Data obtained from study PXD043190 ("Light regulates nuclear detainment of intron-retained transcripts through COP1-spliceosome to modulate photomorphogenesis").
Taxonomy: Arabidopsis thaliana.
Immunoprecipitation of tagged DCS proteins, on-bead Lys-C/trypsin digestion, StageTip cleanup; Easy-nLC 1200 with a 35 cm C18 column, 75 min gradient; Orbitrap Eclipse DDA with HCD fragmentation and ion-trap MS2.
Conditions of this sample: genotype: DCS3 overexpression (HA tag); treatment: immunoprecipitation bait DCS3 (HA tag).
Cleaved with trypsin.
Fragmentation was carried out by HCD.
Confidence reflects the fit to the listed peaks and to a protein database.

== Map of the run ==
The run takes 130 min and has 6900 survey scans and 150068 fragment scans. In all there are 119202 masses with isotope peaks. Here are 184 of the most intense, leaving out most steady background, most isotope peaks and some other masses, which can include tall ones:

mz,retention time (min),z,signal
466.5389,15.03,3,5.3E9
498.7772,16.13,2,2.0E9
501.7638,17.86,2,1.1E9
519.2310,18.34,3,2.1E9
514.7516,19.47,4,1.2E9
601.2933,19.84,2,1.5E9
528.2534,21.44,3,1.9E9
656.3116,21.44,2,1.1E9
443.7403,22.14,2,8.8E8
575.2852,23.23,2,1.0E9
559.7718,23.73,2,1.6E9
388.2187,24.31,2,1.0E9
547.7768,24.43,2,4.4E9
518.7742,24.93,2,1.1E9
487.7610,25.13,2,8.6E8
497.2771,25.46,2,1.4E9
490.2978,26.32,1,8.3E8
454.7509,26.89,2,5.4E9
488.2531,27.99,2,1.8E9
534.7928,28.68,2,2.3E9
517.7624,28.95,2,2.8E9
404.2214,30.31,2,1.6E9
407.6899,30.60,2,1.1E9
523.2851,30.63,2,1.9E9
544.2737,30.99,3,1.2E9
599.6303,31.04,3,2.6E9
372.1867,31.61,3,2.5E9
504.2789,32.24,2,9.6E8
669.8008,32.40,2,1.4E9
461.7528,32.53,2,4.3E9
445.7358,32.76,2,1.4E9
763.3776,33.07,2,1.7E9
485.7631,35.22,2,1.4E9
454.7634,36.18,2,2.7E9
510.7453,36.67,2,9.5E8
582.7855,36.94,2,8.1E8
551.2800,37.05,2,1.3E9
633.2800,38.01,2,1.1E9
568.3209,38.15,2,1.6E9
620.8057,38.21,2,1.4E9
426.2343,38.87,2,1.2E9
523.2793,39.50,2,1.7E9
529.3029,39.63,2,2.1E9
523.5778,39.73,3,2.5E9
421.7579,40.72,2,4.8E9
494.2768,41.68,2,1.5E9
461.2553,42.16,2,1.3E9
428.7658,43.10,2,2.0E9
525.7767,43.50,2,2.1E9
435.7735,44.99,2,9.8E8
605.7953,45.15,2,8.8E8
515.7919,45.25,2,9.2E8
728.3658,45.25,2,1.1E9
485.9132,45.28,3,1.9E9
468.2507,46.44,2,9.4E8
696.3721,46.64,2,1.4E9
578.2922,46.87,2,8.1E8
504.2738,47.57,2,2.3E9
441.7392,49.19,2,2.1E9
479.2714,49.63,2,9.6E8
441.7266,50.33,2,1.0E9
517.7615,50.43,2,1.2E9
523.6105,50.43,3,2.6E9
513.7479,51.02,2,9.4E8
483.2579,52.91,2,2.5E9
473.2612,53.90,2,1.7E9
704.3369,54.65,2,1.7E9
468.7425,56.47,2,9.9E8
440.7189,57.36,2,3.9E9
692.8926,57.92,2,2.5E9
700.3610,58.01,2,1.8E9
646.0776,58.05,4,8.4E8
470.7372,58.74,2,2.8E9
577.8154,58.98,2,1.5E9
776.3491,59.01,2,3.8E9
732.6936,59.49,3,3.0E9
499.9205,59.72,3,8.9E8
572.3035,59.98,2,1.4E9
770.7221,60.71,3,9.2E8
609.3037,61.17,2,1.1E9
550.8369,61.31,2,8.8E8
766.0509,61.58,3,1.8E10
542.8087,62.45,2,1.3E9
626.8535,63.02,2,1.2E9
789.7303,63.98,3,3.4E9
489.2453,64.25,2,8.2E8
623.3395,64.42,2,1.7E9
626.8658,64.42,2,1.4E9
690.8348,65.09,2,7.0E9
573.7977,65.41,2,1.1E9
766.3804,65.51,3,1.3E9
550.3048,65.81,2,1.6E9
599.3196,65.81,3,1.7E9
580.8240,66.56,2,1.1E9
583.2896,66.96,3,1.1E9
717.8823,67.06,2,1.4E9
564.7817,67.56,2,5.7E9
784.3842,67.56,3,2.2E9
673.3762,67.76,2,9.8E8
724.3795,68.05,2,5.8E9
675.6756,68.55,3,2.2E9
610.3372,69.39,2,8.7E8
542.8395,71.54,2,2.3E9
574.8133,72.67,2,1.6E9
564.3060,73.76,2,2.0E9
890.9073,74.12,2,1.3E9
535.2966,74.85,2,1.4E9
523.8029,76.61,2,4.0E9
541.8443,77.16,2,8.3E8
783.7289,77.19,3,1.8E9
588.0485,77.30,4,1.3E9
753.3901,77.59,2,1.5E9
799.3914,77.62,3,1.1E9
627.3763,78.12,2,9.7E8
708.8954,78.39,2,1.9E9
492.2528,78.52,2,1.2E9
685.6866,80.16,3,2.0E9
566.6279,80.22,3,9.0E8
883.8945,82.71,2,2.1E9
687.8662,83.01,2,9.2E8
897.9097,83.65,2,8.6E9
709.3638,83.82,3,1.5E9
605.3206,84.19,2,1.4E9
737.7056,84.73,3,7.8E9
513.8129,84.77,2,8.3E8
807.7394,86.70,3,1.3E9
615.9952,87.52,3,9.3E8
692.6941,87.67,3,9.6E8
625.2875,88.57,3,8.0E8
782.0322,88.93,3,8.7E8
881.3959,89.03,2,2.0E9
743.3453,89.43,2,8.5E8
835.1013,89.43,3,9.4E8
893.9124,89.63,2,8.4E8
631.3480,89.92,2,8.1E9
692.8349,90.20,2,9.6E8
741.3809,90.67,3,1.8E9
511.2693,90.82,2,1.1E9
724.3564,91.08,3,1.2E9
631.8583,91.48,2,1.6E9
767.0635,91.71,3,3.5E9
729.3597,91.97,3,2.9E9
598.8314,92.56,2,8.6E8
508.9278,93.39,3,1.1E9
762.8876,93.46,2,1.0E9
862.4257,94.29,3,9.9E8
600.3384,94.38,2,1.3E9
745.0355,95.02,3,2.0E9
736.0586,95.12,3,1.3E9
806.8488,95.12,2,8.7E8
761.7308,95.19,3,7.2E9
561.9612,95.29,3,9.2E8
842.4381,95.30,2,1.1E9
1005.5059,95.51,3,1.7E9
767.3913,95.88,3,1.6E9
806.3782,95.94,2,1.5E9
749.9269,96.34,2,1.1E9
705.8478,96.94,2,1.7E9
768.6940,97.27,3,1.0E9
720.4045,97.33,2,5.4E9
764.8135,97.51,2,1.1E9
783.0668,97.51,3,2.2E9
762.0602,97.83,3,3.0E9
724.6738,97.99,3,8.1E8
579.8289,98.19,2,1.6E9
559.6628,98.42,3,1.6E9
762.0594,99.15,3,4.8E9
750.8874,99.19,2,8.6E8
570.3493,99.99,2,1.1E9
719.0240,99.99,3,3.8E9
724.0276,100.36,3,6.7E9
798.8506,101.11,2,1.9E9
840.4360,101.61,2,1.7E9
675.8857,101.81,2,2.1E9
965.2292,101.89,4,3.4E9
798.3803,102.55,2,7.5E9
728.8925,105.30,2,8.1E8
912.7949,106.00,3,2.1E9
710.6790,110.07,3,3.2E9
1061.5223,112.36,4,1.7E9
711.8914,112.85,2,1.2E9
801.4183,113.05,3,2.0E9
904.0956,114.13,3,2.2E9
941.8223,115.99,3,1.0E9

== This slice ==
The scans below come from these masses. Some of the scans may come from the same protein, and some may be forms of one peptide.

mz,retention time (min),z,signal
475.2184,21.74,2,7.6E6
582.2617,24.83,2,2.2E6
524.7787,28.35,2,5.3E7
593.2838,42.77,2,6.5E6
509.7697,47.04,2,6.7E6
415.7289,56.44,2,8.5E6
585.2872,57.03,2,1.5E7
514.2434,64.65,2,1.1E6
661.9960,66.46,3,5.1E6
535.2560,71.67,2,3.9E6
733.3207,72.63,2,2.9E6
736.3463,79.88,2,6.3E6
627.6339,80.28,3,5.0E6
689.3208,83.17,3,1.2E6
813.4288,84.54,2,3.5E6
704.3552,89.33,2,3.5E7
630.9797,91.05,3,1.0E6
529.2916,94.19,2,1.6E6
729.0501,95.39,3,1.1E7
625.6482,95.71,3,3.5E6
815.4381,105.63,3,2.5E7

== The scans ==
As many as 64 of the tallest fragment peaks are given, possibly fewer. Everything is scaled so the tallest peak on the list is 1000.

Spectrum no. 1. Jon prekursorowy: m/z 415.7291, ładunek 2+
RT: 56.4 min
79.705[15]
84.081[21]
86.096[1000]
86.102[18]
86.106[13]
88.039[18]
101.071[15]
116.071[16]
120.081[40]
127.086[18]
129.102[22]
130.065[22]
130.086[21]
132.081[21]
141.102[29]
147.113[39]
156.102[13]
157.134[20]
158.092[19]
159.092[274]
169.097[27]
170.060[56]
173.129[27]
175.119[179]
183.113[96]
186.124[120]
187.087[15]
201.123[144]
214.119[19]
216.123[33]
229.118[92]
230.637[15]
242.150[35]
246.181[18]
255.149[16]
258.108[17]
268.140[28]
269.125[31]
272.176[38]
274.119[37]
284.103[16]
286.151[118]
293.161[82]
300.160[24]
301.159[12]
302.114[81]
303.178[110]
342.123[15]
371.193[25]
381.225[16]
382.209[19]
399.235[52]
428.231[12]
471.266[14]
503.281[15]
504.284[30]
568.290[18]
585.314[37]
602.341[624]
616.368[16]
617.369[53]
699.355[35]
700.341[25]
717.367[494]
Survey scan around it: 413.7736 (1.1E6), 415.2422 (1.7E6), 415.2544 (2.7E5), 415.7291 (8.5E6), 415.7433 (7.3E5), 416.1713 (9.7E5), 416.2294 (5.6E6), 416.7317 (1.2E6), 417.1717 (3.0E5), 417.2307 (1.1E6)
Peak assignments: none made
Best candidate: no confident match

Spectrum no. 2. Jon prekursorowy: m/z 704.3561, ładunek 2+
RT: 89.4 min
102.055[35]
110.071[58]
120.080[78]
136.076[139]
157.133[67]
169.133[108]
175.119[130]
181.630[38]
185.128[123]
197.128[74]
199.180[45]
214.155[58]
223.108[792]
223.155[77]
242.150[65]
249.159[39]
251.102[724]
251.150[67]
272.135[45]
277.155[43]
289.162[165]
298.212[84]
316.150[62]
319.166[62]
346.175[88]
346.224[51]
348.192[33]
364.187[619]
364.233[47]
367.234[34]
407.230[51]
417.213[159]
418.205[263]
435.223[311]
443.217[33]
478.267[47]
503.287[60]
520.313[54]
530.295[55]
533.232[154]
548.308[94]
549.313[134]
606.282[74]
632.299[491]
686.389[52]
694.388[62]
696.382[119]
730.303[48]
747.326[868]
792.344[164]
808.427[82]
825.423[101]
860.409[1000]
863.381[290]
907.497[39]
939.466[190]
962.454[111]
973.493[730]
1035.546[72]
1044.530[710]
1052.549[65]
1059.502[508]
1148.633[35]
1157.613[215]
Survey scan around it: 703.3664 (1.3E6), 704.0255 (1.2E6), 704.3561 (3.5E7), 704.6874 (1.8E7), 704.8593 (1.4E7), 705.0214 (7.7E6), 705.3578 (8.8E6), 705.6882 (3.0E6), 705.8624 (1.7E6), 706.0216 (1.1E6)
Peak assignments: y1 +R = 175.119 | y2 +N = 289.162 | y3 +E = 418.205 | y4 +D = 533.232 | y5 +V = 632.299 | y6 +D = 747.326 | y7 +I = 860.409 | y8 +L = 973.493 | y9 +A = 1044.530 | y10 +L = 1157.613 | b2 +SY = 251.102 | b3 +L = 364.187 | b4 +A = 435.223 | b5 +L = 548.308 | y2-NH3 = 272.135 | y6-NH3 = 730.303 | b3-H2O = 346.175 | b4-H2O = 417.213 | b5-H2O = 530.295 | a2 = 223.108 | a4 = 407.230 | a5 = 520.313 | internal LA-CO = 157.133 | internal LA = 185.128 | internal YL-CO = 249.159 | internal YL = 277.155 | internal LAL = 298.212 | internal YLA = 348.192 | internal IDVD = 443.217 | imm E = 102.055 | imm Y = 136.076
Best candidate: SYLALIDVDENR (0.99)
Source protein: Pentatricopeptide repeat-containing protein At1g02150 (At1g02150, Q8LPS6)

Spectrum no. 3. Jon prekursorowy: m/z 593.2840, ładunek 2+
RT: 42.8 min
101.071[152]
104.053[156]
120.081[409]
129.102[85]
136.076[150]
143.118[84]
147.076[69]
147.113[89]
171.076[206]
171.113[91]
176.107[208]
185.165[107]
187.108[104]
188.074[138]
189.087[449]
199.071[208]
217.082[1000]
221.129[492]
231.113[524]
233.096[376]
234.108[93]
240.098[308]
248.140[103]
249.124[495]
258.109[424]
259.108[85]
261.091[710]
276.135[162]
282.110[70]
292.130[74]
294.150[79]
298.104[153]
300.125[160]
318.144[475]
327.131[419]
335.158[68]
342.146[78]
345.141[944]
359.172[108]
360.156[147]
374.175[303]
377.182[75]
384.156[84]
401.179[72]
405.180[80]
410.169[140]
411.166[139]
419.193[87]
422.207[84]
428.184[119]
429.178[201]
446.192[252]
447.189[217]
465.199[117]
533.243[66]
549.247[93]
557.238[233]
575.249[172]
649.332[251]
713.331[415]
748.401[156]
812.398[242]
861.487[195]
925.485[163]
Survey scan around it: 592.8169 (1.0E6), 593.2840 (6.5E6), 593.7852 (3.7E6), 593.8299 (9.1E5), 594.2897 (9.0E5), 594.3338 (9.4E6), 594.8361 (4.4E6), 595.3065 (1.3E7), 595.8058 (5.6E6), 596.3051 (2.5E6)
Peak assignments: y1 +K = 147.113 | y2 +M[+15.9949] = 294.150 | y3 +Q = 422.207 | y5 +YQ = 713.331 | y6 +V = 812.398 | y7 +L = 925.485 | b2 +ME = 261.091 | b3 +L = 374.175 | y1-H2O = 129.102 | y3-NH3 = 405.180 | y4-NH3 = 533.243 | y5-CH4SO = 649.332 | y6-CH4SO = 748.401 | y7-CH4SO = 861.487 | a2 = 233.096 | imm Q = 101.071 | imm M = 104.053 | imm Y = 136.076
Best candidate: MELVYQQM[+15.9949]K (0.99)
Source protein: Pentatricopeptide repeat-containing protein At1g02150 (At1g02150, Q8LPS6)

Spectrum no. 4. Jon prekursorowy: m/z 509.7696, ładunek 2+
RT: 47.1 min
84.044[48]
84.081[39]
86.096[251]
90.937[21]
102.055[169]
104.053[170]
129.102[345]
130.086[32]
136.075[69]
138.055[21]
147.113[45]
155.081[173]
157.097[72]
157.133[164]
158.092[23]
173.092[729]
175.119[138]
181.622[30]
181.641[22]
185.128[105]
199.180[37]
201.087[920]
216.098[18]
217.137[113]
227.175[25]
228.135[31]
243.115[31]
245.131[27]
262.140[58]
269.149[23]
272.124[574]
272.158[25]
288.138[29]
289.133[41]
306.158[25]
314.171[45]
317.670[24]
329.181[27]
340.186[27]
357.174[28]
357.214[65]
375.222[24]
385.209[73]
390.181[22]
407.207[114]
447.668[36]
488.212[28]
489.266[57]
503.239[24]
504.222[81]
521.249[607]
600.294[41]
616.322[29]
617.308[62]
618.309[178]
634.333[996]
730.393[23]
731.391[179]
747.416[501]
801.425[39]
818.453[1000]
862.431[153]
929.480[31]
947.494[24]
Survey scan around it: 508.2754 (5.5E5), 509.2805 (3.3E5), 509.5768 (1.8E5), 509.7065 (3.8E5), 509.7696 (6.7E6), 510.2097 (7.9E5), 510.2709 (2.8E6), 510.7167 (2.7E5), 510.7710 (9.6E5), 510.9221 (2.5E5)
Peak assignments: y1 +R = 175.119 | y2 +M = 306.158 | y3 +T = 407.207 | y4 +N = 521.249 | y5 +L = 634.333 | y5++ = 317.670 | y6 +L = 747.416 | y7 +A = 818.453 | y8 +E = 947.494 | b2 +AE = 201.087 | b3 +A = 272.124 | b4 +L = 385.209 | y1-NH3 = 158.092 | y2-NH3 = 289.133 | y3-NH3 = 390.181 | y4-H2O = 503.239 | y4-NH3 = 504.222 | y5-H2O = 616.322 | y5-NH3 = 617.308 | y6-NH3 = 730.393 | y7-NH3 = 801.425 | y8-H2O = 929.480 | a2 = 173.092 | a4 = 357.214 | internal AL-CO = 157.133 | internal AL = 185.128 | internal LL-CO = 199.180 | internal NT = 216.098 | internal LL = 227.175 | internal LN = 228.135 | internal EAL = 314.171 | internal LNT = 329.181 | imm E-H2O = 84.044 | imm L/I = 86.096 | imm E = 102.055 | imm M = 104.053
Best candidate: AEALLNTMR (0.99)
Source protein: Pentatricopeptide repeat-containing protein At1g02150 (At1g02150, Q8LPS6)

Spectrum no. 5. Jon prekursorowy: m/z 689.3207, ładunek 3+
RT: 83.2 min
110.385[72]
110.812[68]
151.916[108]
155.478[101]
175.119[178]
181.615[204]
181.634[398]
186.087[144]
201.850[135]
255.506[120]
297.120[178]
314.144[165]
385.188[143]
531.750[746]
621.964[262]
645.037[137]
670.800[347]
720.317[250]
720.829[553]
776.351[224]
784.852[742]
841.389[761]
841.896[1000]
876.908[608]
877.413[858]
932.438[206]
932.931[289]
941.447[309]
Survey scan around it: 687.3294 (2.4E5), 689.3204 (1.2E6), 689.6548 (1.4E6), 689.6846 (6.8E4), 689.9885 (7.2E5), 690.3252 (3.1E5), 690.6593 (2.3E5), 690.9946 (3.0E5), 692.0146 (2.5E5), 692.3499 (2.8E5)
Peak assignments: y1 +R = 175.119 | y8++ = 531.750 | y10++ +YD = 670.800 | y11++ +V = 720.317 | y12++ +E = 784.852 | y13++ +L = 841.389 | y14++ +A = 876.908 | b2 +AN = 186.087 | b3 +Q = 314.144 | b4 +A = 385.188 | y15-NH3++ = 932.438 | b3-NH3 = 297.120 | y13++ isotope = 841.896 | y14++ isotope = 877.413
Best candidate: ANQALEVYDWMNNRGER (0.99)
Source protein: Pentatricopeptide repeat-containing protein At1g02150 (At1g02150, Q8LPS6)

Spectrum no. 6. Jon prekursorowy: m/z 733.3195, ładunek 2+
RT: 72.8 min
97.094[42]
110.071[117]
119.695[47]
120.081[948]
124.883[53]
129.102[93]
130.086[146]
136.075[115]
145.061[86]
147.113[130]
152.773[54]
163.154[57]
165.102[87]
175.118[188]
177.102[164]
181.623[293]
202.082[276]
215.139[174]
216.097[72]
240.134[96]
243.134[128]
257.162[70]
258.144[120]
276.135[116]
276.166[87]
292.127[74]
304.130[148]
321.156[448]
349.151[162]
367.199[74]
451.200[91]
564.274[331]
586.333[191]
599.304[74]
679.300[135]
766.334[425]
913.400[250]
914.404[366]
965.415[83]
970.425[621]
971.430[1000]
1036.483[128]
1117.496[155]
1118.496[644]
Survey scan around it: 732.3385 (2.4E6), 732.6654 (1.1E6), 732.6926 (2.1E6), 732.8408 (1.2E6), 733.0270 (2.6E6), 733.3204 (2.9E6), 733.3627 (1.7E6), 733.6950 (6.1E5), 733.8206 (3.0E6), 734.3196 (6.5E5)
Peak assignments: y1 +R = 175.118 | y2 +T = 276.166 | y5 +SSN = 564.274 | y6 +D = 679.300 | y7 +S = 766.334 | y8 +F = 913.400 | y9 +G = 970.425 | y10 +F = 1117.496 | b2 +SG = 145.061 | b3 +G = 202.082 | b4 +F = 349.151 | a4 = 321.156 | internal NT = 216.097 | internal GFS = 292.127 | imm F = 120.081
Best candidate: SGGFFGFSDSSNTR (0.99)
Source protein: Uncharacterized protein (AXX17_At5g15360, A0A178UH48)

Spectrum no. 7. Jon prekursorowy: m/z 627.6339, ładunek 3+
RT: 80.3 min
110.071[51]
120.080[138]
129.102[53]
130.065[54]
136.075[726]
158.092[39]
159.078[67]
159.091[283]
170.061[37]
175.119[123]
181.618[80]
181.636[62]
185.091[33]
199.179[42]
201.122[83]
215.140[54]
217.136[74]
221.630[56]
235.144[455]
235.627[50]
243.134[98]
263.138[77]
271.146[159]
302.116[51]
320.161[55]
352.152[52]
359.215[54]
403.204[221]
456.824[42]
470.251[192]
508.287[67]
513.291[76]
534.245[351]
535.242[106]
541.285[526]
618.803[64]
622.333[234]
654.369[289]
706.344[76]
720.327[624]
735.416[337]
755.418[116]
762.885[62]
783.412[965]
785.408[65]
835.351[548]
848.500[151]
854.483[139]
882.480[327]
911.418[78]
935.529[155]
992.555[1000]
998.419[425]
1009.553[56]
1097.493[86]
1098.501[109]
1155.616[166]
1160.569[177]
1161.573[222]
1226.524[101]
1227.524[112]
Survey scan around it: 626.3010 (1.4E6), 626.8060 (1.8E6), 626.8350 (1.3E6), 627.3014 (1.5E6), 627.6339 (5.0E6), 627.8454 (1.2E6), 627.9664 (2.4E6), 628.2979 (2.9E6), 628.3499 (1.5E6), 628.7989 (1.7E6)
Peak assignments: y1 +R = 175.119 | y3 +NN = 403.204 | y4 +M = 534.245 | y5 +W = 720.327 | y6 +D = 835.351 | y7 +Y = 998.419 | y8 +V = 1097.493 | y9 +E = 1226.524 | b4 = 470.251 | b4++ = 235.627 | b5 +A = 541.285 | b5++ = 271.146 | b6 +L = 654.369 | b7 +E = 783.412 | b8 +V = 882.480 | b10 +YD = 1160.569 | y1-NH3 = 158.092 | y5-NH3++ = 352.152 | a5 = 513.291 | a7 = 755.418 | a8 = 854.483 | internal LE-CO = 215.140 | internal VY-CO = 235.144 | internal LE = 243.134 | internal VY = 263.138 | internal DW = 302.116 | imm Y = 136.075 | imm W = 159.091 | y8 isotope = 1098.501 | b10 isotope = 1161.573 | y9 isotope = 1227.524
Best candidate: RANQALEVYDWMNNR at M+1 (0.99)
Source protein: Pentatricopeptide repeat-containing protein At1g02150 (At1g02150, Q8LPS6)

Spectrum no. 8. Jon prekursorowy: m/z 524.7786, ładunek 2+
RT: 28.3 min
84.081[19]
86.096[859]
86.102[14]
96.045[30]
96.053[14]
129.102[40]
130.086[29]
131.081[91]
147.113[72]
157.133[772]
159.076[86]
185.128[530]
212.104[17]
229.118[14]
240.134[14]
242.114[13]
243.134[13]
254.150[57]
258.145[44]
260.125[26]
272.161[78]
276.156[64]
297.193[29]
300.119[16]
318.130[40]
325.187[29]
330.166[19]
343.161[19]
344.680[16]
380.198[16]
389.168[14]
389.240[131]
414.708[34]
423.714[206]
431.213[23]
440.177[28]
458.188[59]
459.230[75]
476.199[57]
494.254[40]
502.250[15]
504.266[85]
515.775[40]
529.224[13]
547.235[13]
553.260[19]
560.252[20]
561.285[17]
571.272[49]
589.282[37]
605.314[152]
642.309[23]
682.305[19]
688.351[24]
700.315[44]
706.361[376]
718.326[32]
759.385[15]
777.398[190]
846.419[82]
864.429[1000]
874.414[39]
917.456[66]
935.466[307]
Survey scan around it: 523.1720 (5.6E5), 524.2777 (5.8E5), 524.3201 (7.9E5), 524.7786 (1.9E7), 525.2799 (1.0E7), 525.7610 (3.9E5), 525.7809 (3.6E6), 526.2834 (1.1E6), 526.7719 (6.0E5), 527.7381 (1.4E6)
Peak assignments: y1 +K = 147.113 | y2 +E = 276.156 | y3 +L = 389.240 | y4 +D = 504.266 | y5 +T = 605.314 | y6 +T = 706.361 | y7 +A = 777.398 | y8 +S = 864.429 | y9 +A = 935.466 | b2 +LA = 185.128 | b3 +S = 272.161 | y1-H2O = 129.102 | y1-NH3 = 130.086 | y2-H2O = 258.145 | y6-H2O = 688.351 | y6-H2O++ = 344.680 | y7-H2O = 759.385 | y7-H2O++ = 380.198 | y8-H2O = 846.419 | y8-H2O++ = 423.714 | y9-H2O = 917.456 | y9-H2O++ = 459.230 | b3-H2O = 254.150 | b4-H2O = 325.187 | b7-H2O = 642.309 | a2 = 157.133 | precursor-H2O++ = 515.775 | internal AS-CO = 131.081 | internal AS = 159.076 | internal DL = 229.118 | internal SAT-H2O = 242.114 | internal LE = 243.134 | internal SAT = 260.125 | internal TTD-H2O = 300.119 | internal TTD = 318.130 | internal TDL = 330.166 | internal ATTD = 389.168 | internal TTDL = 431.213 | imm K-NH3 = 84.081 | imm L/I = 86.096
Best candidate: LASATTDLEK (0.99)
Source protein: ATP synthase subunit delta', mitochondrial (At5g47030, Q96252)

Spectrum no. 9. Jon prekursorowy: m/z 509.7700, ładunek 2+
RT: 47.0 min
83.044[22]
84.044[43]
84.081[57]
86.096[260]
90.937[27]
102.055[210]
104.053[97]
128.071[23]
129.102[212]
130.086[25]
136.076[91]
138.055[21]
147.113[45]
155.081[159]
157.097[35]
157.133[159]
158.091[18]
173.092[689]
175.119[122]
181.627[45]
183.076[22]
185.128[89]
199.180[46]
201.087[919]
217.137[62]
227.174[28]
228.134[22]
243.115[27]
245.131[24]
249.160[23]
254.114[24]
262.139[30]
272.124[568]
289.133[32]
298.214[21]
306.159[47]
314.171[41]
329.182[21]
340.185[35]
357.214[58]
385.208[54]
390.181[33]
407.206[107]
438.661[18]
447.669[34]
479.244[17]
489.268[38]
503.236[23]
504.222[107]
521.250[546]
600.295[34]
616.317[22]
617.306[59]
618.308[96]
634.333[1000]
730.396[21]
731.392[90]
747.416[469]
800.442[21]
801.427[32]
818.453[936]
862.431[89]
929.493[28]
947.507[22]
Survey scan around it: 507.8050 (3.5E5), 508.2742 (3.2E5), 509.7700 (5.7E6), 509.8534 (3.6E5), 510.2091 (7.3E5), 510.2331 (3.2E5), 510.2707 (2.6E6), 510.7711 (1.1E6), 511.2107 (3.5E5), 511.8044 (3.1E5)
The same precursor as scan 4 and at about the same time. Recurring here: that scan's b4, y1, y2, y3, y4, y5, y6 and y7.
Peak assignments: y1 +R = 175.119 | y2 +M = 306.159 | y3 +T = 407.206 | y4 +N = 521.250 | y5 +L = 634.333 | y6 +L = 747.416 | y7 +A = 818.453 | b2 +AE = 201.087 | b3 +A = 272.124 | b4 +L = 385.208 | y1-NH3 = 158.091 | y2-NH3 = 289.133 | y3-NH3 = 390.181 | y4-H2O = 503.236 | y4-NH3 = 504.222 | y5-H2O = 616.317 | y5-NH3 = 617.306 | y6-NH3 = 730.396 | y7-H2O = 800.442 | y7-NH3 = 801.427 | y8-H2O = 929.493 | b2-H2O = 183.076 | b3-H2O = 254.114 | a2 = 173.092 | a4 = 357.214 | internal AL-CO = 157.133 | internal AL = 185.128 | internal LL-CO = 199.180 | internal LL = 227.174 | internal LN = 228.134 | internal ALL = 298.214 | internal EAL = 314.171 | internal LNT = 329.182 | imm E-H2O = 84.044 | imm L/I = 86.096 | imm E = 102.055 | imm M = 104.053
Best candidate: AEALLNTMR (0.99)
Source protein: Pentatricopeptide repeat-containing protein At1g02150 (At1g02150, Q8LPS6)

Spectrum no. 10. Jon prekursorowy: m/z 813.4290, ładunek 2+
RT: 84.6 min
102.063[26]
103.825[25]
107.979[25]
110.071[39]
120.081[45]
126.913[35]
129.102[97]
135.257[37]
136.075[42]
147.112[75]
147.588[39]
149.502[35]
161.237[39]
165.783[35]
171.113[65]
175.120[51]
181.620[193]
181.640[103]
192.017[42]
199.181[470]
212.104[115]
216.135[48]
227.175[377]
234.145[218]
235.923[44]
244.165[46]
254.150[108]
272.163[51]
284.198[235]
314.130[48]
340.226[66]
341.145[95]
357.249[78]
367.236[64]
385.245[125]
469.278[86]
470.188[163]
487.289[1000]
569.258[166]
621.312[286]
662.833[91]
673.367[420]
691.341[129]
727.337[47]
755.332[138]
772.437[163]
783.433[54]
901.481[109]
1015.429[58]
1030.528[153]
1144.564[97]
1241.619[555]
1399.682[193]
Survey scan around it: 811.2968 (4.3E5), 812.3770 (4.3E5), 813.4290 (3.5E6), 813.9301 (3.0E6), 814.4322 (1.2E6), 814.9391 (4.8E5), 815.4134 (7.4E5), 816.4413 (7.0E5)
Peak assignments: y1 +K = 147.112 | y2 +S = 234.145 | y5 +PGV = 487.289 | y6 +W = 673.367 | y7 +V = 772.437 | y8 +E = 901.481 | y9 +E = 1030.528 | y10 +N = 1144.564 | y11 +P = 1241.619 | y11++ = 621.312 | y13 +GT = 1399.682 | b2 +LL = 227.175 | b3 +G = 284.198 | b4 +T = 385.245 | y1-H2O = 129.102 | y2-H2O = 216.135 | y5-H2O = 469.278 | y12-H2O++ = 662.833 | y13-H2O++ = 691.341 | b4-H2O = 367.236 | a2 = 199.181 | a4 = 357.249 | internal LG = 171.113 | internal PN = 212.104 | internal PGV = 254.150 | internal LGT = 272.163 | internal PNE = 341.145 | internal PNEE = 470.188 | internal PNEEV = 569.258 | internal PNEEVW = 755.332
Best candidate: LLGTPNEEVWPGVSK (0.99)
Source protein: Cyclin-dependent kinase B2-2 (CDKB2-2, Q8LG64)

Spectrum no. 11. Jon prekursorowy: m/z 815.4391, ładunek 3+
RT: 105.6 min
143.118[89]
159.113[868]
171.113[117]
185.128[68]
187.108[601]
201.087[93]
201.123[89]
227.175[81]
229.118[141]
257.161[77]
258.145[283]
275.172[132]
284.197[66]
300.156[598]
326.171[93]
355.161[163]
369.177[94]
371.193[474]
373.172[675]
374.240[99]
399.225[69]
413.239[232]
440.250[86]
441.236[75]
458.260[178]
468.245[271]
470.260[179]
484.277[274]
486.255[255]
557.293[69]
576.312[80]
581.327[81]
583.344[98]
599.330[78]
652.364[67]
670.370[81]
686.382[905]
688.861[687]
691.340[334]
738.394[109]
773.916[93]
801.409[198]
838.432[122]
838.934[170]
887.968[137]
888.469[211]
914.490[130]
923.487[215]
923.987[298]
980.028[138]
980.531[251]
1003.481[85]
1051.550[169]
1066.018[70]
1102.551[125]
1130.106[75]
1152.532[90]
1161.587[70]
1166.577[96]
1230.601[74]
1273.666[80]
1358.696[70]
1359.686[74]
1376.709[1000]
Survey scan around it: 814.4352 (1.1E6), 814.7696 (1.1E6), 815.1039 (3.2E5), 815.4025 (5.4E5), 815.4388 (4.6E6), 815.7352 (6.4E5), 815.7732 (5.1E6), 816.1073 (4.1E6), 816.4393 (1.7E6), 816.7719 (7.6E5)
Peak assignments: y2 +QK = 275.172 | y3 +V = 374.240 | y6 +PSQ = 686.382 | y7 +D = 801.409 | y8 +I = 914.490 | y9 +H = 1051.550 | y10 +D = 1166.577 | y12 +PL = 1376.709 | y12++ = 688.861 | y13++ +V = 738.394 | y14++ +A = 773.916 | y15++ +E = 838.432 | y16++ +V = 887.968 | y17++ +A = 923.487 | y18++ +I = 980.028 | b2 +SV = 187.108 | b3 +A = 258.145 | b4 +D = 373.172 | b5 +I = 486.255 | b7 +IA = 670.370 | y2-H2O = 257.161 | y12-H2O = 1358.696 | y12-NH3 = 1359.686 | b4-H2O = 355.161 | b5-H2O = 468.245 | b6-H2O = 581.327 | b7-H2O = 652.364 | a2 = 159.113 | a5 = 458.260 | internal VA-CO = 143.118 | internal VA = 171.113 | internal IA = 185.128 | internal EA = 201.087 | internal DI-CO = 201.123 | internal II = 227.175 | internal DI = 229.118 | internal IAV = 284.197 | internal ADI = 300.156 | internal PLD = 326.171 | internal AVEA = 371.193 | internal VADI = 399.225 | internal ADII = 413.239 | internal PLDHI = 576.312 | internal PLDHID = 691.340 | y15++ isotope = 838.934 | y16++ isotope = 888.469 | y17++ isotope = 923.987 | y18++ isotope = 980.531
Best candidate: SVADIIAVEAVPLDHIDPSQVQK (0.99)
Source protein: ATP synthase subunit delta', mitochondrial (At5g47030, Q96252)

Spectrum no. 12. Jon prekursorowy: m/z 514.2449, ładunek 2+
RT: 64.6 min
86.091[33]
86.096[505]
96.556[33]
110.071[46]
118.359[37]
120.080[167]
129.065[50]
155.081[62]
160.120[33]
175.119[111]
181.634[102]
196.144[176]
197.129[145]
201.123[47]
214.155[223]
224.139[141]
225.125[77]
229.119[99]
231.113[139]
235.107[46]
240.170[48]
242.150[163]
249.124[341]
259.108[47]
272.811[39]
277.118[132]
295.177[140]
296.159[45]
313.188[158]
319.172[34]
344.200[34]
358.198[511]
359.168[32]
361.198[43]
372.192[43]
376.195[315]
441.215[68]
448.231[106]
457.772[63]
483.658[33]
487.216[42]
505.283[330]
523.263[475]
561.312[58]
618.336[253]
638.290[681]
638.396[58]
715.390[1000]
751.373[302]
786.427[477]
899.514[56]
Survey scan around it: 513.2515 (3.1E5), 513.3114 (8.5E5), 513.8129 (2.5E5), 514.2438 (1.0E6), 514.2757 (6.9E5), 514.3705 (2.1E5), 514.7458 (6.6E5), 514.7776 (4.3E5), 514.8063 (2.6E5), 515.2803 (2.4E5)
Peak assignments: y1 +R = 175.119 | y3 +GS = 319.172 | y4 +G = 376.195 | y5 +F = 523.263 | y6 +D = 638.290 | y7 +I = 751.373 | b2 +EF = 277.118 | y4-NH3 = 359.168 | y8-NH3++ = 441.215 | b2-H2O = 259.108 | b3-H2O = 372.192 | b4-H2O = 487.216 | a2 = 249.124 | imm L/I = 86.096 | imm F = 120.080
Best candidate: EFIDFGGSR (0.99)
Source protein: Protein-ribulosamine 3-kinase, chloroplastic (At3g61080, Q9LEW8)

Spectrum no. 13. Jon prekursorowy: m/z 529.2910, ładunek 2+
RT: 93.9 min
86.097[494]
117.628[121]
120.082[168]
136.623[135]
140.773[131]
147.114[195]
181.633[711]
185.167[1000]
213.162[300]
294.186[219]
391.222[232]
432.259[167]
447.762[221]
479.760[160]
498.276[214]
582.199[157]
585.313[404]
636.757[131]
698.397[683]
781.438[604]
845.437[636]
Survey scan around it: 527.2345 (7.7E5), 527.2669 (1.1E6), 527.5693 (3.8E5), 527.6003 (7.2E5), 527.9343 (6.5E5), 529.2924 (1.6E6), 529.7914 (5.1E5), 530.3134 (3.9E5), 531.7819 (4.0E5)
Peak assignments: y1 +K = 147.114 | y2 +F = 294.186 | y4 +GF = 498.276 | y5 +S = 585.313 | y6 +L = 698.397 | y7 +M[+15.9949] = 845.437 | y8++ +L = 479.760 | b2 +VL = 213.162 | y7-CH4SO = 781.438 | y8-CH4SO++ = 447.762 | a2 = 185.167 | imm L/I = 86.097 | imm F = 120.082
Best candidate: VLM[+15.9949]LSGFFK (0.99)
Source protein: Pentatricopeptide repeat-containing protein At1g02150 (At1g02150, Q8LPS6)

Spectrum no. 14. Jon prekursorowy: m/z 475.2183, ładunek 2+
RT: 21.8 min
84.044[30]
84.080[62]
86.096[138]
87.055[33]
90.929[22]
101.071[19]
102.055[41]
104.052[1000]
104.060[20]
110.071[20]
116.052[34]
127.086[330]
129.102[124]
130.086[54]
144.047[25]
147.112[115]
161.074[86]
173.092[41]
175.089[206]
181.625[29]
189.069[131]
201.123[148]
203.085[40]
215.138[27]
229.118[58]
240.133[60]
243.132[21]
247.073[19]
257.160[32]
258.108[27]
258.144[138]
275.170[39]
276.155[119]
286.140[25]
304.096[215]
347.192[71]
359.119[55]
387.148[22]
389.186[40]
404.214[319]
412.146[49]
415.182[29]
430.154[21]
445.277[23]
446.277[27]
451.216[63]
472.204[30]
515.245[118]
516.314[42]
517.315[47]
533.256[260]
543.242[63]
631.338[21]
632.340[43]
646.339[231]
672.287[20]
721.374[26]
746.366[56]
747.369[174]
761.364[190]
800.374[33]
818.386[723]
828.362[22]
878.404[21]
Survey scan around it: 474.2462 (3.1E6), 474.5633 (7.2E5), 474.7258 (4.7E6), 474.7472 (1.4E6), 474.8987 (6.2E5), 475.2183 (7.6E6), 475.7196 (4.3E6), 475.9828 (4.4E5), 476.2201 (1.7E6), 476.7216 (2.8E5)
Peak assignments: y1 +K = 147.112 | y2 +E = 276.155 | y3 +A = 347.192 | y4 +G = 404.214 | y5 +E = 533.256 | y6 +I = 646.339 | y7 +D = 761.364 | y8 +G = 818.386 | b2 +MG = 189.069 | b3 +D = 304.096 | y1-H2O = 129.102 | y1-NH3 = 130.086 | y2-H2O = 258.144 | y5-H2O = 515.245 | y8-H2O = 800.374 | a2 = 161.074 | internal DI-CO = 201.123 | internal IE-CO = 215.138 | internal DI = 229.118 | internal IE = 243.132 | internal EGA = 258.108 | internal GDI = 286.140 | internal EGAE = 387.148 | internal GDIE = 415.182 | imm E-H2O = 84.044 | imm K-NH3 = 84.080 | imm L/I = 86.096 | imm E = 102.055 | imm M = 104.052
Best candidate: MGDIEGAEK (0.99)
Source protein: Pentatricopeptide repeat-containing protein At1g02150 (At1g02150, Q8LPS6)
Probably co-isolated: AMDDAGLQK [z=2] - b2 = 203.085 | y2 = 275.170 | y4 = 445.277 | y5 = 516.314 | y6 = 631.338 | y7 = 746.366

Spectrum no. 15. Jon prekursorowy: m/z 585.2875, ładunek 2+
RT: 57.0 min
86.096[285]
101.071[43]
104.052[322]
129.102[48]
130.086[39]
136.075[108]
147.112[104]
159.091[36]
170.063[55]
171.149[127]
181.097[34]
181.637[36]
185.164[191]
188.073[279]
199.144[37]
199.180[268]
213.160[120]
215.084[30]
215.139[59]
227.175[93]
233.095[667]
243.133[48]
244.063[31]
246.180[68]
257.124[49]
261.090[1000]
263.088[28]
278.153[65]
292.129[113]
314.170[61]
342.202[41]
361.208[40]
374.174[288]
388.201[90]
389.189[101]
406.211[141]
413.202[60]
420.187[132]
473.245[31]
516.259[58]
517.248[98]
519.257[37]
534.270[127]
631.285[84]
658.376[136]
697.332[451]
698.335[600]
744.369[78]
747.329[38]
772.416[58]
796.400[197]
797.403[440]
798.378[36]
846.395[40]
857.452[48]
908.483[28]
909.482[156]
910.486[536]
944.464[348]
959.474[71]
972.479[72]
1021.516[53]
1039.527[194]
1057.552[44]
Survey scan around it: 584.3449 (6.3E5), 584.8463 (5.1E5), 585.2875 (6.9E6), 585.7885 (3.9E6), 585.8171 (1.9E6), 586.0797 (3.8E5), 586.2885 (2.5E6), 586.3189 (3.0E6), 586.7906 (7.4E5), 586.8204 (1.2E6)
Against scan 3, the neutral mass is about 15.99 Da lighter. Shared peaks include scan 3's b2, b3 and y1. Moved by the same mass: scan 3's y2 to 278.153, y3 to 406.211, y5 to 697.332, y6 to 796.400, y7 to 909.482.
Peak assignments: y1 +K = 147.112 | y2 +M = 278.153 | y3 +Q = 406.211 | y4 +Q = 534.270 | y5 +Y = 697.332 | y6 +V = 796.400 | y7 +L = 909.482 | b2 +ME = 261.090 | b3 +L = 374.174 | b4 +V = 473.245 | y1-H2O = 129.102 | y1-NH3 = 130.086 | y3-H2O = 388.201 | y3-NH3 = 389.189 | y4-H2O = 516.259 | y4-NH3 = 517.248 | a2 = 233.095 | internal LV-CO = 185.164 | internal LV = 213.160 | internal EL-CO = 215.139 | internal EL = 243.133 | internal QQ = 257.124 | internal YQ = 292.129 | internal ELV = 342.202 | internal YQQ = 420.187 | internal VYQQ = 519.257 | imm L/I = 86.096 | imm Q = 101.071 | imm M = 104.052 | imm Y = 136.075
Best candidate: MELVYQQMK (0.99)
Source protein: Pentatricopeptide repeat-containing protein At1g02150 (At1g02150, Q8LPS6)

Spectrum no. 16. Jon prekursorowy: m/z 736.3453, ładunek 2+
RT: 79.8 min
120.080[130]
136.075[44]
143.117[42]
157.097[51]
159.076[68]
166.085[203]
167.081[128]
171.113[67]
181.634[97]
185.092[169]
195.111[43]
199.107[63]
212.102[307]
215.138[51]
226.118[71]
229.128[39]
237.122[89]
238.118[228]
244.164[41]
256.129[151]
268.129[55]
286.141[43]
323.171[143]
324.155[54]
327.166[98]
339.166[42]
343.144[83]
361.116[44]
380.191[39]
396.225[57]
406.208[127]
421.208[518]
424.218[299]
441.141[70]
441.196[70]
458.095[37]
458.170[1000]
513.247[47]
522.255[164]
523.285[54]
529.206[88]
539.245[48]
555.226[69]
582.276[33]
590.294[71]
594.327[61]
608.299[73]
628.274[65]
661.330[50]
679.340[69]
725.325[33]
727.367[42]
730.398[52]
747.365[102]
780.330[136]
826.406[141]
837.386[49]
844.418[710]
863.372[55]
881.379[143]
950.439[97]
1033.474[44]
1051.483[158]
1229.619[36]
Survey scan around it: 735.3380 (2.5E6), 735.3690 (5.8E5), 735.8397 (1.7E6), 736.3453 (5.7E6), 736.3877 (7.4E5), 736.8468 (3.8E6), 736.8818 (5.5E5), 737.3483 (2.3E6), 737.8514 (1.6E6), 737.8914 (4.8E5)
Peak assignments: y1 +F = 166.085 | y2 +A = 237.122 | y3 +S = 324.155 | y4 +P = 421.208 | y5 +T = 522.255 | y7 +PQ = 747.365 | y8 +P = 844.418 | b2 +VA = 171.113 | b5 +PNM = 513.247 | b6 +D = 628.274 | b7 +P = 725.325 | b9 +PQ = 950.439 | b10 +T = 1051.483 | y8-H2O = 826.406 | b10-H2O = 1033.474 | a2 = 143.117 | internal PSA-H2O = 238.118 | internal PSA = 256.129 | internal TPS-H2O = 268.129 | internal TPS = 286.141 | internal PPQ = 323.171 | internal PQT = 327.166 | internal PNM = 343.144 | internal NMD = 361.116 | internal PPQT = 424.218 | internal PNMD = 458.170 | internal PPQTPS = 608.299 | imm F = 120.080
Best candidate: VAPNMDPPQTPSAF (0.99)
Source protein: ATP synthase subunit delta', mitochondrial (At5g47030, Q96252)

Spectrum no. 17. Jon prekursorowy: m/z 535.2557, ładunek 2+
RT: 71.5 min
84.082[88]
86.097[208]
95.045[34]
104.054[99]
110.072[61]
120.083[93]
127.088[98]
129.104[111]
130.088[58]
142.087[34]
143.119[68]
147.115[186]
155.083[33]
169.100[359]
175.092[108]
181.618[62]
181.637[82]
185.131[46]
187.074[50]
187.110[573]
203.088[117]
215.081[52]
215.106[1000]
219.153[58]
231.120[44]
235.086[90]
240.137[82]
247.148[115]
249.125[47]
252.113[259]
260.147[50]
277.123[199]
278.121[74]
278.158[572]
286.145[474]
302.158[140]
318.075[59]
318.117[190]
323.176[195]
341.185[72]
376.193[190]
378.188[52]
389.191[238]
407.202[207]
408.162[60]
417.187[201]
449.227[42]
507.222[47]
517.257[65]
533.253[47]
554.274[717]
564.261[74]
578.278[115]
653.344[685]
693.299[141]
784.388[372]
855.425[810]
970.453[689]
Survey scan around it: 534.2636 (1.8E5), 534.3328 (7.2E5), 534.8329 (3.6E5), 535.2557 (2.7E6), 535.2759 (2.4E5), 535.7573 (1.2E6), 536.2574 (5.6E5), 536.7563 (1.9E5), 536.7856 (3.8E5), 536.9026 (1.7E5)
Peak assignments: y1 +K = 147.115 | y2 +M = 278.158 | y3 +E = 407.202 | y4 +F = 554.274 | y5 +V = 653.344 | y6 +M = 784.388 | y7 +A = 855.425 | y8 +D = 970.453 | b2 +VD = 215.106 | b3 +A = 286.145 | b4 +M = 417.187 | y1-H2O = 129.104 | y1-NH3 = 130.088 | y2-H2O = 260.147 | y3-H2O = 389.191 | a2 = 187.110 | internal AM-CO = 175.092 | internal DA = 187.074 | internal AM = 203.088 | internal VF-CO = 219.153 | internal MV = 231.120 | internal VF = 247.148 | internal FE-CO = 249.125 | internal FE = 277.123 | internal AMV = 302.158 | internal DAM = 318.117 | internal VFE = 376.193 | internal MVF = 378.188 | internal FEM = 408.162 | internal AMVF = 449.227 | imm K-NH3 = 84.082 | imm M = 104.054 | imm F = 120.083
Best candidate: VDAMVFEMK (0.99)
Source protein: Pentatricopeptide repeat-containing protein At1g02150 (At1g02150, Q8LPS6)

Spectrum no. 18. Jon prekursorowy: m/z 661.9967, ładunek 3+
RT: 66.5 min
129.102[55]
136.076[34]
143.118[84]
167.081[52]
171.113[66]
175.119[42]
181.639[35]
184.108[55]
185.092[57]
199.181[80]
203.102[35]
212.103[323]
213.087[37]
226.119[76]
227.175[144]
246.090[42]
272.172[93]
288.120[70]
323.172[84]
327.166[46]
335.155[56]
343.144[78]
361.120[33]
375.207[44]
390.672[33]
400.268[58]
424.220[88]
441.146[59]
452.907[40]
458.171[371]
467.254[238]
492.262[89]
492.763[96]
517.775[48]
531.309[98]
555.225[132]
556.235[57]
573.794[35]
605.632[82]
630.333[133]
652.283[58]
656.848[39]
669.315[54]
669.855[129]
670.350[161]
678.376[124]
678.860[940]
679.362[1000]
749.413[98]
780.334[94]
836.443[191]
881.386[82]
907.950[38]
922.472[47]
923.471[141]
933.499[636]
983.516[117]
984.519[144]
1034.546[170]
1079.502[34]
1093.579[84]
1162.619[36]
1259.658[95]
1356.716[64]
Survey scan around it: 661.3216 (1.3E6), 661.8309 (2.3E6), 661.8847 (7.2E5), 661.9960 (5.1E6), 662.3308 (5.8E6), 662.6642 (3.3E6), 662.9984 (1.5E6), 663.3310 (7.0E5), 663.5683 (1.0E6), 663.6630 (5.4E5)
Relative to scan 16, this peptide measures about 512.29 Da heavier. Recurring here: scan 16's b2. Moved by the same mass: that scan's y1 to 678.376 (y5 here), y2 to 749.413 (y6 here), y3 to 836.443 (y7 here), y4 to 933.499 (y8 here), y5 to 1034.546 (y9 here).
Peak assignments: y1 +R = 175.119 | y2 +P = 272.172 | y3 +K = 400.268 | y4 +M = 531.309 | y5 +F = 678.376 | y6 +A = 749.413 | y6++ = 375.207 | y7 +S = 836.443 | y8 +P = 933.499 | y8++ = 467.254 | y9 +T = 1034.546 | y9++ = 517.775 | y11 +PQ = 1259.658 | y11++ = 630.333 | y12 +P = 1356.716 | y12++ = 678.860 | b2 +VA = 171.113 | y12-H2O++ = 669.855 | y12-NH3++ = 670.350 | a2 = 143.118 | internal PS-H2O = 167.081 | internal PN-CO = 184.108 | internal PS = 185.092 | internal PN = 212.103 | internal DP = 213.087 | internal PQ = 226.119 | internal NM = 246.090 | internal PPQ = 323.172 | internal PQT = 327.166 | internal PNM = 343.144 | internal NMD = 361.120 | internal PPQT = 424.220 | internal PNMD = 458.171 | internal PNMDP = 555.225 | y12++ isotope = 679.362
Best candidate: VAPNMDPPQTPSAFMKPR (0.99)
Source protein: ATP synthase subunit delta', mitochondrial (At5g47030, Q96252)

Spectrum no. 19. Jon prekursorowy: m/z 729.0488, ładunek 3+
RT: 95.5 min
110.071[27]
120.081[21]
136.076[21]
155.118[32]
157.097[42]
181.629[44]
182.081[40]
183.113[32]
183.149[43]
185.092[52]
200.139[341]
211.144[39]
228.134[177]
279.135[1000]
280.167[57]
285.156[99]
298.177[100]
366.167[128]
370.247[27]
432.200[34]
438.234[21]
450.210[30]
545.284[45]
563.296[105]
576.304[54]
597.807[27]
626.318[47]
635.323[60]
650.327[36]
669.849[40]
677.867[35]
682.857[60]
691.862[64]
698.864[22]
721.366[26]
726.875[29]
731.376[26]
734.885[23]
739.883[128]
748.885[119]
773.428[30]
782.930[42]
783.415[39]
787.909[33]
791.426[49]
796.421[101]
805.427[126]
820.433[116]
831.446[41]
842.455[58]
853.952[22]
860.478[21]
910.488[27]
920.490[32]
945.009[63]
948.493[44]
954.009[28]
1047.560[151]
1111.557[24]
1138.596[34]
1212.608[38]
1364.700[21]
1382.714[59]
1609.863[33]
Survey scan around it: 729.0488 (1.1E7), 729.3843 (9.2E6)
Peak assignments: y1 +Y = 182.081 | y2 +P = 279.135 | y3 +S = 366.167 | y5 +PL = 576.304 | y11 = 1138.596 | b2 +NI = 228.134 | b3 +G = 285.156 | b9 = 948.493 | b10 +V = 1047.560 | b13++ +PGH = 669.849 | b15++ +GT = 748.885 | b16++ +I = 805.427 | b17++ +P = 853.952 | b18++ +L = 910.488 | b19++ +S = 954.009 | b5-NH3 = 438.234 | b15-H2O++ = 739.883 | b16-H2O++ = 796.421 | b19-H2O++ = 945.009 | a2 = 200.139 | a9 = 920.490 | internal SP-CO = 157.097 | internal IP-CO = 183.149 | internal SP = 185.092 | internal IP = 211.144 | internal PLS-H2O = 280.167 | internal PLS = 298.177 | internal PGHGT = 450.210 | internal PGHGTI = 563.296 | imm H = 110.071 | imm Y = 136.076
Best candidate: NIGLGLDQHVPGHGTIPLSPY (0.99)
Source protein: Small ribosomal subunit protein cS23z (At1g68590, Q9SX22)

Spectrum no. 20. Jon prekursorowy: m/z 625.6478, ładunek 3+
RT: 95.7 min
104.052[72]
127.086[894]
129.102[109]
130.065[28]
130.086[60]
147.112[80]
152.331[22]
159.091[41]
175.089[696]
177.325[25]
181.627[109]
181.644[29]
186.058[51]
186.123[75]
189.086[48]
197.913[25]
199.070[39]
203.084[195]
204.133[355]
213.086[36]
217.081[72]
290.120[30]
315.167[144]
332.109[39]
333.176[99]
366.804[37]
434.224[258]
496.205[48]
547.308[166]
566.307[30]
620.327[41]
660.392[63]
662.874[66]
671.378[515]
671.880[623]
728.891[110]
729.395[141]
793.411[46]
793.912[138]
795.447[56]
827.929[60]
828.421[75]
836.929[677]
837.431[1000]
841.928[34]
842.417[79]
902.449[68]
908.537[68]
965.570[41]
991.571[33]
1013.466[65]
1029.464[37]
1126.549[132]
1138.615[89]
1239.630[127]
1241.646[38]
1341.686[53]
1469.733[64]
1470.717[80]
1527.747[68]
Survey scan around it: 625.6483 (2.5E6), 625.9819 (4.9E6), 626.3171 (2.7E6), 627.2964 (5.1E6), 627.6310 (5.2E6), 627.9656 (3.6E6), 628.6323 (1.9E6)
Peak assignments: y1 +K = 147.112 | y2 +G = 204.133 | y3 +E = 333.176 | y4 +T = 434.224 | y5 +L = 547.308 | y6 +I = 660.392 | y9++ +REW = 566.307 | y11++ +PI = 671.378 | y12++ +D = 728.891 | y13++ +E = 793.411 | y14++ +S = 836.929 | y15++ +M = 902.449 | b2 +AM = 203.084 | b9 = 1029.464 | y1-H2O = 129.102 | y1-NH3 = 130.086 | y2-H2O = 186.123 | y3-H2O = 315.167 | y14-H2O++ = 827.929 | y14-NH3++ = 828.421 | a2 = 175.089 | internal SE-CO = 189.086 | internal SE-H2O = 199.070 | internal DP = 213.086 | internal SE = 217.081 | internal SED = 332.109 | internal PIREWI = 795.447 | imm M = 104.052 | imm W = 159.091 | y11++ isotope = 671.880 | y12++ isotope = 729.395 | y14++ isotope = 837.431
Best candidate: AMSEDPIREWILTEGK (0.99)
Source protein: Protein-ribulosamine 3-kinase, chloroplastic (At3g61080, Q9LEW8)

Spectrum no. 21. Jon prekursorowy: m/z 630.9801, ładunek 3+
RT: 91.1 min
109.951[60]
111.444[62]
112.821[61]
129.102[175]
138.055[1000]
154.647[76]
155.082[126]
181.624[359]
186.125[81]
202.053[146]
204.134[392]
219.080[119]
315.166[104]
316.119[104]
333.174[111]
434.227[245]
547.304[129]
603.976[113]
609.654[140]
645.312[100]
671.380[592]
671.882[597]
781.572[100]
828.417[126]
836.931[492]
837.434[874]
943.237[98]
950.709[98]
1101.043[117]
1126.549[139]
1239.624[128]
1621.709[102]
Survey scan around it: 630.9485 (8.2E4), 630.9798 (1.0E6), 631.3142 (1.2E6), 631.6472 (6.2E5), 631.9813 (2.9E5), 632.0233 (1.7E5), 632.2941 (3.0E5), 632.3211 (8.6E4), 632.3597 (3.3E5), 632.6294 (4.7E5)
Relative to scan 20, this peptide measures about 16.00 Da heavier. Recurring here: scan 20's y2, y3, y4, y5, y11++ and y14++. Moved by the same mass: that scan's b2 to 219.080.
Peak assignments: y2 +GK = 204.134 | y3 +E = 333.174 | y4 +T = 434.227 | y5 +L = 547.304 | y11++ = 671.380 | y14++ +SED = 836.931 | b2 +AM[+15.9949] = 219.080 | y1-H2O = 129.102 | y2-H2O = 186.125 | y3-H2O = 315.166 | y14-NH3++ = 828.417 | b2-CH4SO = 155.082 | y11++ isotope = 671.882 | y14++ isotope = 837.434
Best candidate: AM[+15.9949]SEDPIREWILTEGK (0.90)
Source protein: Protein-ribulosamine 3-kinase, chloroplastic (At3g61080, Q9LEW8)

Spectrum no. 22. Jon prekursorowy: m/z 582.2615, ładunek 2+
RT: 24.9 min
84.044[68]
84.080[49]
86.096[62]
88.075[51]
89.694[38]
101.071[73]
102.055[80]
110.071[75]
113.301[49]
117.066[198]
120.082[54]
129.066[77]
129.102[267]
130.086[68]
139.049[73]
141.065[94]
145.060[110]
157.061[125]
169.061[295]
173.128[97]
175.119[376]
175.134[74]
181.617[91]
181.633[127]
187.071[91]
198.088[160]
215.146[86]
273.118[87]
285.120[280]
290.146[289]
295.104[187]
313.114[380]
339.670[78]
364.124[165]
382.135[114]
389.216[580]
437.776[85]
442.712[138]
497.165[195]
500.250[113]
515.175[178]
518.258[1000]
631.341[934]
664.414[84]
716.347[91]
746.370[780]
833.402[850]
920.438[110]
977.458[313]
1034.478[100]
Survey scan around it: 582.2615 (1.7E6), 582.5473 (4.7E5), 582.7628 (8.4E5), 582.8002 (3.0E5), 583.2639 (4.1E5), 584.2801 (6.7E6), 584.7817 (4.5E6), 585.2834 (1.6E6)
Peak assignments: y1 +R = 175.119 | y2 +D = 290.146 | y3 +V = 389.216 | y4 +E = 518.258 | y5 +L = 631.341 | y6 +D = 746.370 | y7 +S = 833.402 | y8 +S = 920.438 | y9 +G = 977.458 | y10 +G = 1034.478 | b2 +EG = 187.071 | y2-NH3 = 273.118 | y4-H2O = 500.250 | b2-H2O = 169.061 | b4-H2O = 313.114 | b6-H2O = 515.175 | a1 = 102.055 | internal GS-CO = 117.066 | internal GS = 145.060 | imm E-H2O = 84.044 | imm L/I = 86.096
Best candidate: EGGSSDLEVDR (0.99)
Source protein: UDP-glycosyltransferase 73B1 (UGT73B1, Q8VZE9)

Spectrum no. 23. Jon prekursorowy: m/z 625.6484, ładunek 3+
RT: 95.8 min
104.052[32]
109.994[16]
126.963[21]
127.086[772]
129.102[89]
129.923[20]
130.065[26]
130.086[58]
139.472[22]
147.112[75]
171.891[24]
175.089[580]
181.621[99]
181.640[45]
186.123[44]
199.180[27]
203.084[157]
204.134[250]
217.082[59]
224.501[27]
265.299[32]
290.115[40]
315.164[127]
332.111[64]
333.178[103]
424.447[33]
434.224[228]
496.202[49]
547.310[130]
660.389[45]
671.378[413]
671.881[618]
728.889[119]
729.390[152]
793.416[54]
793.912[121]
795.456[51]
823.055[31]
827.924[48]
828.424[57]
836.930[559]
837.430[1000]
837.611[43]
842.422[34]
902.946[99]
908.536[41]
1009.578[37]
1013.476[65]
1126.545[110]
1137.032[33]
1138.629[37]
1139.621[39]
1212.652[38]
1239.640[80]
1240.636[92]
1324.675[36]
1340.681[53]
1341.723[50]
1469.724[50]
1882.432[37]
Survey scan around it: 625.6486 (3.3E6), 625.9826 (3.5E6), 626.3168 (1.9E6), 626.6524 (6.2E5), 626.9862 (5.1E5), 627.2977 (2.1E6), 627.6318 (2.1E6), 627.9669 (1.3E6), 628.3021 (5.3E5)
The same precursor as scan 20 and at about the same time. Recurring here: scan 20's y3, y4, y5, y6, y11++, y12++, y13++ and y14++.
Peak assignments: y1 +K = 147.112 | y2 +G = 204.134 | y3 +E = 333.178 | y4 +T = 434.224 | y5 +L = 547.310 | y6 +I = 660.389 | y11++ = 671.378 | y12++ +D = 728.889 | y13++ +E = 793.416 | y14++ +S = 836.930 | b2 +AM = 203.084 | b3 +S = 290.115 | y1-H2O = 129.102 | y1-NH3 = 130.086 | y2-H2O = 186.123 | y3-H2O = 315.164 | y14-H2O++ = 827.924 | y14-NH3++ = 828.424 | a2 = 175.089 | internal SE = 217.082 | internal SED = 332.111 | imm M = 104.052 | y11++ isotope = 671.881 | y12++ isotope = 729.390 | y14++ isotope = 837.430
Best candidate: AMSEDPIREWILTEGK (0.99)
Source protein: Protein-ribulosamine 3-kinase, chloroplastic (At3g61080, Q9LEW8)

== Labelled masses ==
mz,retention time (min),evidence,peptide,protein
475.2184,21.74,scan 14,MGDIEGAEK,At1g02150
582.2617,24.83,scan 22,EGGSSDLEVDR,UGT73B1
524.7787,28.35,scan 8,LASATTDLEK,At5g47030
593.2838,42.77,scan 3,MELVYQQM[+15.9949]K,At1g02150
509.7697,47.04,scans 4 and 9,AEALLNTMR,At1g02150
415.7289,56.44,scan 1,not assigned,-
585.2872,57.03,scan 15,MELVYQQMK,At1g02150
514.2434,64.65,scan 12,EFIDFGGSR,At3g61080
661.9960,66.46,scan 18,VAPNMDPPQTPSAFMKPR,At5g47030
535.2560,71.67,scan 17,VDAMVFEMK,At1g02150
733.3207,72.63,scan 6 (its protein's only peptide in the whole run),SGGFFGFSDSSNTR,Uncharacterized protein (A0A178UH48) (rests on one peptide)
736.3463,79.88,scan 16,VAPNMDPPQTPSAF,At5g47030
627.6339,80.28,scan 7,RANQALEVYDWMNNR at M+1,At1g02150
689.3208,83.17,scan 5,ANQALEVYDWMNNRGER,At1g02150
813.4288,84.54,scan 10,LLGTPNEEVWPGVSK,CDKB2-2
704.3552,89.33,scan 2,SYLALIDVDENR,At1g02150
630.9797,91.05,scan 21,AM[+15.9949]SEDPIREWILTEGK,At3g61080
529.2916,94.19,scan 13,VLM[+15.9949]LSGFFK,At1g02150
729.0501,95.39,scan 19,NIGLGLDQHVPGHGTIPLSPY,At1g68590
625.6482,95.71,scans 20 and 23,AMSEDPIREWILTEGK,At3g61080
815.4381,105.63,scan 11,SVADIIAVEAVPLDHIDPSQVQK,At5g47030

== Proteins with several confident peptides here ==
- Scans 2, 3, 4, 5, 7, 9, 13, 14, 15 and 17: 8 peptides of Pentatricopeptide repeat-containing protein At1g02150 (At1g02150, Q8LPS6). These scans cover residues 114-131, 188-196, 223-231, 258-266, 358-366, 454-462 and 490-501 of its 524 residues.
- Scans 8, 11, 16 and 18: 4 peptides of ATP synthase subunit delta', mitochondrial (At5g47030, Q96252). These scans cover residues 45-62, 144-166 and 175-184 of its 203 residues.
- Scans 12, 20, 21 and 23: 2 peptides of Protein-ribulosamine 3-kinase, chloroplastic (At3g61080, Q9LEW8). These scans cover residues 32-47 and 125-133 of its 326 residues.